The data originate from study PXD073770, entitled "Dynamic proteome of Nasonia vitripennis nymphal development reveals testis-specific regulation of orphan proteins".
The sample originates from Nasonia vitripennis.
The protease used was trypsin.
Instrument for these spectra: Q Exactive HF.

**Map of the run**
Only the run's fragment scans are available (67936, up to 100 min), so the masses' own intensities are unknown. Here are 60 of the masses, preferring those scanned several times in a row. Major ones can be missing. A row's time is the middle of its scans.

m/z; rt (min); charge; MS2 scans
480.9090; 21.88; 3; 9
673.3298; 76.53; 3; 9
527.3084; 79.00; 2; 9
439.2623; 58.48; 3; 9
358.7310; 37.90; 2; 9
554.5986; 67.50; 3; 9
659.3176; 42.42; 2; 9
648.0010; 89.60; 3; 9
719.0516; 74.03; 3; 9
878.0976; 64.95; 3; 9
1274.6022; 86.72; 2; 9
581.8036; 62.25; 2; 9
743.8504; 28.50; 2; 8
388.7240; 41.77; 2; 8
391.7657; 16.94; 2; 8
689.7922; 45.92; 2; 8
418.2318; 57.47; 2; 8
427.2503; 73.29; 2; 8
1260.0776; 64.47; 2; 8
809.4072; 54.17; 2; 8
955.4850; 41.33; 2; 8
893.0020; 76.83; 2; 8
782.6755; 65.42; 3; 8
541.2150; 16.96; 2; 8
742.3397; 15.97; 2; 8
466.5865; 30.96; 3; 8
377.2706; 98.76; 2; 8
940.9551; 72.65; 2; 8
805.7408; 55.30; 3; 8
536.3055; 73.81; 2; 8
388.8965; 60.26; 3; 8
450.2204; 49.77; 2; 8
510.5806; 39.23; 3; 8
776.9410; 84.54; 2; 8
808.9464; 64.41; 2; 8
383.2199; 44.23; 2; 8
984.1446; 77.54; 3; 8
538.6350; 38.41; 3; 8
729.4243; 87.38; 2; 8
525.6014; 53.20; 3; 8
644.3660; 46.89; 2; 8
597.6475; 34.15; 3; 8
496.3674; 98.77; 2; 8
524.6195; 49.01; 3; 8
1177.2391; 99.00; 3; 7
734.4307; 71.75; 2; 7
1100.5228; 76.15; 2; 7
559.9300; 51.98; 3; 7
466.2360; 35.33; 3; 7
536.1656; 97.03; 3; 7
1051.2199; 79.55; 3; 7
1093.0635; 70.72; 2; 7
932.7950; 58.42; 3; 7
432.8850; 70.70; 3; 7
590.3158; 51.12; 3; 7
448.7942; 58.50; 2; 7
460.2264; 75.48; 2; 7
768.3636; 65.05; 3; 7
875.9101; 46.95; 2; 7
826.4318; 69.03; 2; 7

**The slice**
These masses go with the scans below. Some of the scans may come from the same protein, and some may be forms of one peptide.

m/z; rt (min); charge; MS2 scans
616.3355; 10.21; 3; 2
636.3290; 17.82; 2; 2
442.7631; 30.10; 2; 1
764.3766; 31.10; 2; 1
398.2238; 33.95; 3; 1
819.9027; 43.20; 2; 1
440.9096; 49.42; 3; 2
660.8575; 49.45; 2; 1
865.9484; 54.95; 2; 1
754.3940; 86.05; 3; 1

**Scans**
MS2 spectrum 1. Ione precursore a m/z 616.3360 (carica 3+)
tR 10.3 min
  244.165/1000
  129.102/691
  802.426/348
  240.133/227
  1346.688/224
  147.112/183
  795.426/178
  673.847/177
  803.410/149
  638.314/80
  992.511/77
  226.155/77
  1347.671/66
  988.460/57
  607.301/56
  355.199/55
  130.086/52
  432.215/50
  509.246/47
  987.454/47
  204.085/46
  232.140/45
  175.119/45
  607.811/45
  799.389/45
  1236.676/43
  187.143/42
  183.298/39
Candidates:
1. KEPEKPKEPEKPADPK, fairly high
Source protein: Multiple PDZ domain protein (A0A7M7QCN3)
Peaks accounted for:
m/z 129.10: y_1-H2O
m/z 130.09: y_1-NH3
m/z 147.11: y_1
m/z 226.16: y_2-H2O
m/z 240.13: b_2-H2O
m/z 244.17: y_2
m/z 355.20: b_3
m/z 638.31: int(PEKPAD)
m/z 795.43: y_14^2
m/z 802.43: b_14^2
m/z 992.51: y_9-H2O

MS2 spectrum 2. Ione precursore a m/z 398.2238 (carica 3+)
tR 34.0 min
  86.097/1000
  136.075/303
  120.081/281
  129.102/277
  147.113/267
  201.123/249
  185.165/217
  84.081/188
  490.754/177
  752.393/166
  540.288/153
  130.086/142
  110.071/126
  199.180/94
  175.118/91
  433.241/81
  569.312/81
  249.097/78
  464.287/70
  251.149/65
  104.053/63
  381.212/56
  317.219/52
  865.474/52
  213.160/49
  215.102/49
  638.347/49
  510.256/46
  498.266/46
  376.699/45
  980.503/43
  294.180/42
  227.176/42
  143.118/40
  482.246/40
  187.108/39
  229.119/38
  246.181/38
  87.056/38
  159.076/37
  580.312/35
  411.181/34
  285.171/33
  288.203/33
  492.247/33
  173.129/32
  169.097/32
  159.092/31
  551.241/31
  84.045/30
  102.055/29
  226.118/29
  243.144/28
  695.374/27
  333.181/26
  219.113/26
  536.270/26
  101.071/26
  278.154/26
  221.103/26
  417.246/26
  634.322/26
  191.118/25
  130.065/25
Candidates:
1. IVDINKESFK, high
Source protein: Multiple PDZ domain protein (A0A7M7QCN3)
Peaks accounted for:
m/z 84.05: immonium E-H2O
m/z 84.08: immonium K-NH3
m/z 86.10: immonium L/I
m/z 87.06: immonium N
m/z 102.06: immonium E
m/z 120.08: immonium F
m/z 129.10: y_1-H2O
m/z 130.09: y_1-NH3
m/z 147.11: y_1
m/z 185.17: a_2
m/z 187.11: int(VD-CO)
m/z 201.12: int(DI-CO)
m/z 213.16: b_2
m/z 215.10: int(VD)
m/z 229.12: int(DI)
m/z 243.14: int(NK)
m/z 294.18: y_2
m/z 376.70: y_6^2
m/z 381.21: y_3
m/z 433.24: y_7^2
m/z 482.25: y_8-NH3^2
m/z 490.75: y_8^2
m/z 492.25: y_4-H2O
m/z 510.26: y_4
m/z 540.29: y_9^2
m/z 638.35: y_5
m/z 752.39: y_6
m/z 865.47: y_7
m/z 980.50: y_8

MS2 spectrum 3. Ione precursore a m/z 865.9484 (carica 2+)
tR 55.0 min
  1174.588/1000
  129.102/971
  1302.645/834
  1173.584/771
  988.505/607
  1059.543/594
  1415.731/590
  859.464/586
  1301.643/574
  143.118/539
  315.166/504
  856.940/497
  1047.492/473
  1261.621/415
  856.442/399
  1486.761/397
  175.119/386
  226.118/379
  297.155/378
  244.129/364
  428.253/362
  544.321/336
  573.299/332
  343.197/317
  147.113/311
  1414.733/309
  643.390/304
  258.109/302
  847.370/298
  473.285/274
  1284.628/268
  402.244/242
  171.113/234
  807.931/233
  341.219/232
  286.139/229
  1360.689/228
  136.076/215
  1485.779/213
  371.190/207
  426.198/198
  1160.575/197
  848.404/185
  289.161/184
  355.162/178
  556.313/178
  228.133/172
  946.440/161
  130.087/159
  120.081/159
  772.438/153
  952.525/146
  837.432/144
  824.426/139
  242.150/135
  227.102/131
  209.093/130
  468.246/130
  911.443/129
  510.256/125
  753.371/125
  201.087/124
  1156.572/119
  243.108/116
Candidates:
1. AEGIVTLTVC(cam)NPNQSK, fairly high
Source protein: Multiple PDZ domain protein (A0A7M7QCN3)
Peaks accounted for:
m/z 129.10: y_1-H2O
m/z 130.09: y_1-NH3
m/z 147.11: y_1
m/z 201.09: b_2
m/z 258.11: b_3
m/z 343.20: a_4
m/z 371.19: b_4
m/z 573.30: y_5
m/z 847.37: y_7
m/z 856.94: precursor-H2O^2
m/z 946.44: y_8
m/z 1047.49: y_9
m/z 1160.58: y_10
m/z 1261.62: y_11
m/z 1360.69: y_12
Likely also present: DKALQNAESEVAALNR (2+, m/z 864.95): y_1 175.12, b_2 244.13, y_2 289.16, b_3 315.17, y_3 402.24, b_4 428.25, y_4 473.29, y_5 544.32, b_5 556.31, y_6 643.39, y_8 859.46, y_9 988.51, y_10 1059.54, y_11 1173.58, y_12 1301.64, y_13 1414.73

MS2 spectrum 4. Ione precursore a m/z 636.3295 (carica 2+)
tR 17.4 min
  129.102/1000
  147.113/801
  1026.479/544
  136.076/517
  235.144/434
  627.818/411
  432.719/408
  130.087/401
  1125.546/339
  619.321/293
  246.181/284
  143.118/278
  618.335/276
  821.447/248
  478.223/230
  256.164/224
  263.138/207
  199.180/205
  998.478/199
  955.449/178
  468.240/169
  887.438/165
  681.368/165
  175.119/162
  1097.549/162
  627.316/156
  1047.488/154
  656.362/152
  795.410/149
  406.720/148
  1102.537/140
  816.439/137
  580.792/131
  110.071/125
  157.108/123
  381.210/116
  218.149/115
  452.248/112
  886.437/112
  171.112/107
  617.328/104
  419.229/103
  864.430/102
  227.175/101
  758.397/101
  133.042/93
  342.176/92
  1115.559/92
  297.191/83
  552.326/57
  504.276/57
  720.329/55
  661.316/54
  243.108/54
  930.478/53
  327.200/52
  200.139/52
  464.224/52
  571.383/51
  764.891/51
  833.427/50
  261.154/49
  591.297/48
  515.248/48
Candidates:
1. RPNAIENC(cam)AVK, high
Source protein: Multiple PDZ domain protein (A0A7M7QCN3)
Peaks accounted for:
m/z 129.10: y_1-H2O
m/z 130.09: y_1-NH3
m/z 133.04: immonium C(cam)
m/z 147.11: y_1
m/z 246.18: y_2
m/z 478.22: b_8^2
m/z 552.33: b_5
m/z 591.30: y_5
m/z 627.82: precursor-NH3^2
m/z 681.37: b_6
m/z 720.33: y_6
m/z 795.41: b_7
m/z 886.44: y_8-H2O
m/z 955.45: b_8
m/z 998.48: a_9
m/z 1026.48: b_9
m/z 1097.55: y_10-H2O
m/z 1115.56: y_10
m/z 1125.55: b_10

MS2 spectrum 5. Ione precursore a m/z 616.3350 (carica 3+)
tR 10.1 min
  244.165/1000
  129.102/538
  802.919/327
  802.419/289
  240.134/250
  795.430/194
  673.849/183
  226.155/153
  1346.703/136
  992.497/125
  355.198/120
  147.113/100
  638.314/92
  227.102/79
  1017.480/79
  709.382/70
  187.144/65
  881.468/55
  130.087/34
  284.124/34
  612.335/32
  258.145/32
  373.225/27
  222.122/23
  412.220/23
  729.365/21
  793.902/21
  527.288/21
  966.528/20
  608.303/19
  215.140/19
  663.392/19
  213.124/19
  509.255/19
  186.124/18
Same precursor as scan 1 and at about the same time. Recurring here: that scan's b_3, b_14^2, y_1, y_2 and y_14^2.
Candidates:
1. KEPEKPKEPEKPADPK, high
Source protein: Multiple PDZ domain protein (A0A7M7QCN3)
Peaks accounted for:
m/z 129.10: y_1-H2O
m/z 130.09: y_1-NH3
m/z 147.11: y_1
m/z 226.16: y_2-H2O
m/z 227.10: int(EP)
m/z 240.13: b_2-H2O
m/z 244.17: y_2
m/z 258.15: b_2
m/z 284.12: int(PAD)
m/z 355.20: b_3
m/z 412.22: y_4-H2O
m/z 612.34: b_5
m/z 638.31: int(PEKPAD)
m/z 709.38: b_6
m/z 793.90: b_14-NH3^2
m/z 795.43: y_14^2
m/z 802.42: b_14^2
m/z 802.92: b_14^2 iso1
m/z 881.47: y_8
m/z 966.53: b_8
m/z 992.50: y_9-H2O

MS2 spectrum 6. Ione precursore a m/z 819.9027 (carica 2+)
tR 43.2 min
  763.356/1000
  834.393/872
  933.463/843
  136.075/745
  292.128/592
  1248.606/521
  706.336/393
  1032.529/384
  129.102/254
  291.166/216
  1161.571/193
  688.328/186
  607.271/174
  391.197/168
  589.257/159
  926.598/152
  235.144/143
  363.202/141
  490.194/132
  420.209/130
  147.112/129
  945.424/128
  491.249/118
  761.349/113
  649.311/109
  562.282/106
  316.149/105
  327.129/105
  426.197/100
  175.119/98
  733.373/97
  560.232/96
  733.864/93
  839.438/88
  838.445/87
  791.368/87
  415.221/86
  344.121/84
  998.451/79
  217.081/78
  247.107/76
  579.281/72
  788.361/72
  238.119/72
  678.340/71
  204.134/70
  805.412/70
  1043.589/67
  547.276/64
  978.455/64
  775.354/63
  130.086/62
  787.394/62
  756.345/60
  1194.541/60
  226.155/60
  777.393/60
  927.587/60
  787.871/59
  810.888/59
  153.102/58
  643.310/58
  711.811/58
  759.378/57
Candidates:
1. GAYVSEVVAGGSAAESGK, high
Source protein: Multiple PDZ domain protein (A0A7M7QCN3)
Peaks accounted for:
m/z 129.10: y_1-H2O
m/z 130.09: y_1-NH3
m/z 136.08: immonium Y
m/z 147.11: y_1
m/z 204.13: y_2
m/z 217.08: int(SE)
m/z 291.17: y_3
m/z 292.13: b_3
m/z 316.15: int(VSE)
m/z 363.20: a_4
m/z 391.20: b_4
m/z 415.22: int(VSEV)
m/z 420.21: y_4
m/z 491.25: y_5
m/z 562.28: y_6
m/z 589.26: b_6-H2O
m/z 607.27: b_6
m/z 649.31: y_7
m/z 678.34: a_7
m/z 688.33: b_7-H2O
m/z 706.34: b_7
m/z 763.36: y_9
m/z 787.39: b_8-H2O
m/z 805.41: b_8
m/z 810.89: precursor-H2O^2
m/z 834.39: y_10
m/z 933.46: b_10
m/z 1032.53: y_12
m/z 1161.57: y_13
m/z 1248.61: y_14

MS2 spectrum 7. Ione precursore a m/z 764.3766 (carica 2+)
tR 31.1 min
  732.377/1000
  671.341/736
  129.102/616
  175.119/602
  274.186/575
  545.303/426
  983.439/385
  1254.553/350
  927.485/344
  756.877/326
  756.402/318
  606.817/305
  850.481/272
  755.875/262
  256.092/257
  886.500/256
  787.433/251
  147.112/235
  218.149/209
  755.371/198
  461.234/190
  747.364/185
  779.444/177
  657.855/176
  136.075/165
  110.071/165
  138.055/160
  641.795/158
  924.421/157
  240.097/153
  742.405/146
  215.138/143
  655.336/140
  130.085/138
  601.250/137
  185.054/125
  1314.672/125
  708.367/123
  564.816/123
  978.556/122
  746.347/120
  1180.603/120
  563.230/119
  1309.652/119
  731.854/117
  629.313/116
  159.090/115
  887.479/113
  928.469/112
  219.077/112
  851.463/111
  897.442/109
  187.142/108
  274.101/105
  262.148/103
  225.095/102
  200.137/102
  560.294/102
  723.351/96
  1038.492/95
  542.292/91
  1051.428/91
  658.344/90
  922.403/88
Candidates:
1. ADEERPGLDAAEVR, fairly high
Source protein: Alkylglycerone-phosphate synthase (A0A7M7LL74)
Peaks accounted for:
m/z 175.12: y_1
m/z 274.19: y_2
m/z 542.29: y_10^2
m/z 545.30: y_5
m/z 601.25: b_5
m/z 606.82: y_11^2
m/z 671.34: y_12^2
m/z 755.37: precursor-H2O^2
m/z 755.88: precursor-H2O^2 iso1
m/z 927.49: y_9
m/z 983.44: b_9
m/z 1254.55: b_12

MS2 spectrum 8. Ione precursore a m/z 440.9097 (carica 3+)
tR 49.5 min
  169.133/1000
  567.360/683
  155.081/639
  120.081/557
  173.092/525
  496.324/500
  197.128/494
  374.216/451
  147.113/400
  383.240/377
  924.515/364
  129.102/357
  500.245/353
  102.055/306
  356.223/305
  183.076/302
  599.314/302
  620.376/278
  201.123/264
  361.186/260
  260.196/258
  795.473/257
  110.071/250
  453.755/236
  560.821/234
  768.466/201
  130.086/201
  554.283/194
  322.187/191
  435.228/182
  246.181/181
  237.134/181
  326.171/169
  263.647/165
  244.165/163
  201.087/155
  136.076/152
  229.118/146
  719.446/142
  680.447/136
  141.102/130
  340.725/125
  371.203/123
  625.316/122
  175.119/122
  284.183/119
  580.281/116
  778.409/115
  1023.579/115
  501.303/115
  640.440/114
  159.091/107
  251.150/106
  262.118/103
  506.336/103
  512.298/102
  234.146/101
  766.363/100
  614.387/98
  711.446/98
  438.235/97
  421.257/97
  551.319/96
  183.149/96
Candidates:
1. EAPVEDIALHVK, high
Source protein: Multiple PDZ domain protein (A0A7M7QCN3)
Peaks accounted for:
m/z 102.06: a_1
m/z 110.07: immonium H
m/z 129.10: y_1-H2O
m/z 130.09: y_1-NH3
m/z 147.11: y_1
m/z 173.09: a_2
m/z 183.08: b_2-H2O
m/z 201.09: b_2
m/z 246.18: y_2
m/z 284.18: y_5^2
m/z 322.19: int(ALH)
m/z 326.17: int(PVE)
m/z 340.73: y_6^2
m/z 374.22: y_10^3
m/z 383.24: y_3
m/z 421.26: int(ALHV)
m/z 435.23: precursor-NH3^3
m/z 453.76: y_8-H2O^2
m/z 496.32: y_4
m/z 512.30: y_9^2
m/z 554.28: int(PVEDI)
m/z 560.82: y_10^2
m/z 567.36: y_5
m/z 625.32: int(PVEDIA)
m/z 680.45: y_6
m/z 795.47: y_7
m/z 924.52: y_8
m/z 1023.58: y_9
Likely also present: KGNAEVVNFVLK (3+, m/z 439.92): y_2 260.20, b_4 371.20, b_5 500.25, y_4 506.34, b_6 599.31, y_5 620.38, y_6 719.45

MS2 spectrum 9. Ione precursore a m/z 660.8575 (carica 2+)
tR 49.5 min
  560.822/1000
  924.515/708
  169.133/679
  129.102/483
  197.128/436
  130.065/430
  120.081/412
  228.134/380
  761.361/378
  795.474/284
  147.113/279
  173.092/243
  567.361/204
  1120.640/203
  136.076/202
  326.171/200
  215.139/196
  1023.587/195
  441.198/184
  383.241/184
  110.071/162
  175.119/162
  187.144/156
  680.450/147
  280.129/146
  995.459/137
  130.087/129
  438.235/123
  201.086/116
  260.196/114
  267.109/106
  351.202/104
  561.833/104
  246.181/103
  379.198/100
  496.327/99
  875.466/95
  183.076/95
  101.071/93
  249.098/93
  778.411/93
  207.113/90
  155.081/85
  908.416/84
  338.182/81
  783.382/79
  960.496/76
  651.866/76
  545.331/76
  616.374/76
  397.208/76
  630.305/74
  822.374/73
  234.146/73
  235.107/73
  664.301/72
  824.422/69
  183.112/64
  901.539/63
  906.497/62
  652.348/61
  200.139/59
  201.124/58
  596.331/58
The same neutral mass as scan 8, at another charge and at about the same time. Recurring here: scan 8's y_3, y_4, y_5, y_6, y_7, y_8, y_9 and y_10^2.
Candidates:
1. EAPVEDIALHVK, fairly high
Source protein: Multiple PDZ domain protein (A0A7M7QCN3)
Peaks accounted for:
m/z 110.07: immonium H
m/z 129.10: y_1-H2O
m/z 130.09: y_1-NH3
m/z 147.11: y_1
m/z 169.13: int(PV-CO)
m/z 173.09: a_2
m/z 183.08: b_2-H2O
m/z 197.13: int(PV)
m/z 201.09: b_2
m/z 246.18: y_2
m/z 280.13: b_3-H2O
m/z 326.17: int(PVE)
m/z 379.20: b_4-H2O
m/z 383.24: y_3
m/z 397.21: b_4
m/z 441.20: int(PVED)
m/z 496.33: y_4
m/z 560.82: y_10^2
m/z 567.36: y_5
m/z 652.35: precursor-NH3^2
m/z 680.45: y_6
m/z 795.47: y_7
m/z 906.50: y_8-H2O
m/z 924.52: y_8
m/z 1023.59: y_9
m/z 1120.64: y_10

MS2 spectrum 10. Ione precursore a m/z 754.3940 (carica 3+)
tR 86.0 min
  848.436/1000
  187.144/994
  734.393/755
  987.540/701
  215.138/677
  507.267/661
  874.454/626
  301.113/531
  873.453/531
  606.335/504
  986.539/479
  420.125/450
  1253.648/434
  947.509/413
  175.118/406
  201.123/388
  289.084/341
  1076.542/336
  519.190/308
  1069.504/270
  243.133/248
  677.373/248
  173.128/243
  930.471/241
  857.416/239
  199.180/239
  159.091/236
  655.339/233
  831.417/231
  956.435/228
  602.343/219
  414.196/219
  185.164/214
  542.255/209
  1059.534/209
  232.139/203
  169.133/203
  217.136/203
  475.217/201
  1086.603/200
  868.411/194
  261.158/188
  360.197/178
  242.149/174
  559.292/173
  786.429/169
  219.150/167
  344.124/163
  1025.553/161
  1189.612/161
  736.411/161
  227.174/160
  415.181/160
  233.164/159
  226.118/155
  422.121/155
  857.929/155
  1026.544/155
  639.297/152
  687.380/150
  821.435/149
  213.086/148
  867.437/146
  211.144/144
Candidates:
1. DGQLQIGDELLEVNGAVFQGR selected as M+3, high
Source protein: Multiple PDZ domain protein (A0A7M7QCN3)
Peaks accounted for:
m/z 175.12: y_1
m/z 232.14: y_2
m/z 301.11: b_3
m/z 360.20: y_3
m/z 414.20: b_4
m/z 415.18: int(IGDE)
m/z 507.27: y_4
m/z 542.26: b_5
m/z 606.34: y_5
m/z 655.34: b_6
m/z 677.37: y_6
m/z 734.39: y_7
m/z 831.42: y_8-NH3
m/z 848.44: y_8
m/z 930.47: y_9-NH3
m/z 947.51: y_9
m/z 956.44: b_9
m/z 1069.50: b_10
m/z 1076.54: y_10
m/z 1189.61: y_11

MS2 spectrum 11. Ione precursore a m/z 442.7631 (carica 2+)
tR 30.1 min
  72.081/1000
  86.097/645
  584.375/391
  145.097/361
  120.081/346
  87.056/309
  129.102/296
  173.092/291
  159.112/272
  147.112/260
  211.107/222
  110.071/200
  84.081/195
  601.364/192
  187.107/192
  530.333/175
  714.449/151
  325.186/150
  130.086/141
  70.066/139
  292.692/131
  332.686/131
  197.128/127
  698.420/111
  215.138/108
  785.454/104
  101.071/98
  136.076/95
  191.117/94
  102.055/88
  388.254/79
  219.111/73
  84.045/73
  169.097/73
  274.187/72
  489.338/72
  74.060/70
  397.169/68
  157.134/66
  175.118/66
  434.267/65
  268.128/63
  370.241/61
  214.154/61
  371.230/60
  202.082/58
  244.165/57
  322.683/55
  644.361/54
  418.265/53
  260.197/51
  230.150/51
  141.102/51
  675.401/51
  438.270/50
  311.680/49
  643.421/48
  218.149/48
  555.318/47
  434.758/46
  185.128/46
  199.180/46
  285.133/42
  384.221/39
Candidates:
1. VSNPVQLK, high
Source protein: Multiple PDZ domain protein (A0A7M7QCN3)
Peaks accounted for:
m/z 70.07: immonium P
m/z 72.08: immonium V
m/z 84.05: immonium Q-NH3
m/z 84.08: immonium K-NH3
m/z 86.10: immonium L/I
m/z 87.06: immonium N
m/z 101.07: immonium Q
m/z 129.10: y_1-H2O
m/z 130.09: y_1-NH3
m/z 147.11: y_1
m/z 159.11: a_2
m/z 169.10: b_2-H2O
m/z 187.11: b_2
m/z 197.13: int(PV)
m/z 202.08: int(SN)
m/z 244.17: y_4^2
m/z 260.20: y_2
m/z 292.69: y_5^2
m/z 325.19: int(PVQ)
m/z 371.23: y_3-NH3
m/z 384.22: y_7-H2O^2
m/z 388.25: y_3
m/z 438.27: int(PVQL)
m/z 584.38: y_5
m/z 698.42: y_6
m/z 785.45: y_7

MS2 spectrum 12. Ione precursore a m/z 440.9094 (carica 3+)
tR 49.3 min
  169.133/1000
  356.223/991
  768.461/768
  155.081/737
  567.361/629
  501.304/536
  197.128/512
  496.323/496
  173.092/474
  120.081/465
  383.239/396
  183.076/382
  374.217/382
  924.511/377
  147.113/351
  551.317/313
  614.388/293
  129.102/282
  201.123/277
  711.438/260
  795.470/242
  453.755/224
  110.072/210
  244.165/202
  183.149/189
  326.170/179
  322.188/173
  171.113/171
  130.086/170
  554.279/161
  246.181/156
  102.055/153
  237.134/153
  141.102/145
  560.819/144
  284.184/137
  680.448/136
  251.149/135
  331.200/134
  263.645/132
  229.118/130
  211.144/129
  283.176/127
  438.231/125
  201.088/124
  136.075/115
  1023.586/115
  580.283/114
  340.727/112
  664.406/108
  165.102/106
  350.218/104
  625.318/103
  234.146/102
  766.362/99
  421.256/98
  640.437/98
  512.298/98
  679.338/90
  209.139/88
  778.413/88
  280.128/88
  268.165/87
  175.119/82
Same precursor as scan 8 and at about the same time. The peaks in common include that scan's y_6, y_6^2, y_7, y_8, y_9, y_9^2, y_10^2 and y_10^3.
Candidates:
1. EAPVEDIALHVK, high
Source protein: Multiple PDZ domain protein (A0A7M7QCN3)
Peaks accounted for:
m/z 102.06: a_1
m/z 110.07: immonium H
m/z 129.10: y_1-H2O
m/z 130.09: y_1-NH3
m/z 147.11: y_1
m/z 173.09: a_2
m/z 183.08: b_2-H2O
m/z 201.09: b_2
m/z 246.18: y_2
m/z 268.17: int(APV)
m/z 280.13: b_3-H2O
m/z 284.18: y_5^2
m/z 322.19: int(ALH)
m/z 326.17: int(PVE)
m/z 340.73: y_6^2
m/z 350.22: int(LHV)
m/z 374.22: y_10^3
m/z 383.24: y_3
m/z 421.26: int(ALHV)
m/z 453.76: y_8-H2O^2
m/z 496.32: y_4
m/z 512.30: y_9^2
m/z 554.28: int(PVEDI)
m/z 560.82: y_10^2
m/z 567.36: y_5
m/z 625.32: int(PVEDIA)
m/z 680.45: y_6
m/z 795.47: y_7
m/z 924.51: y_8
m/z 1023.59: y_9

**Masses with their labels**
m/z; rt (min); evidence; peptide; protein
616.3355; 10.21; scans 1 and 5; KEPEKPKEPEKPADPK; Multiple PDZ domain protein (A0A7M7QCN3)
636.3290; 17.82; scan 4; RPNAIENC(cam)AVK; Multiple PDZ domain protein (A0A7M7QCN3)
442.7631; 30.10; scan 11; VSNPVQLK; Multiple PDZ domain protein (A0A7M7QCN3)
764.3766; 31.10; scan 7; ADEERPGLDAAEVR; Alkylglycerone-phosphate synthase (A0A7M7LL74)
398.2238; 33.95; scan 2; IVDINKESFK; Multiple PDZ domain protein (A0A7M7QCN3)
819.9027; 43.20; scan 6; GAYVSEVVAGGSAAESGK; Multiple PDZ domain protein (A0A7M7QCN3)
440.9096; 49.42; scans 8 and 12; EAPVEDIALHVK; Multiple PDZ domain protein (A0A7M7QCN3)
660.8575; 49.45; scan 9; EAPVEDIALHVK; Multiple PDZ domain protein (A0A7M7QCN3)
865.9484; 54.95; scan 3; AEGIVTLTVC(cam)NPNQSK; Multiple PDZ domain protein (A0A7M7QCN3)
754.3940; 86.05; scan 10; DGQLQIGDELLEVNGAVFQGR selected as M+3; Multiple PDZ domain protein (A0A7M7QCN3)

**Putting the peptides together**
- Scans 1, 2, 3, 4, 5, 6, 8, 9, 10, 11 and 12: 8 peptides of Multiple PDZ domain protein (A0A7M7QCN3). These scans cover residues 2167-2187, 2211-2221, 2314-2329, 2350-2365, 2425-2434, 2491-2508 and 2525-2544 of its 2551 residues.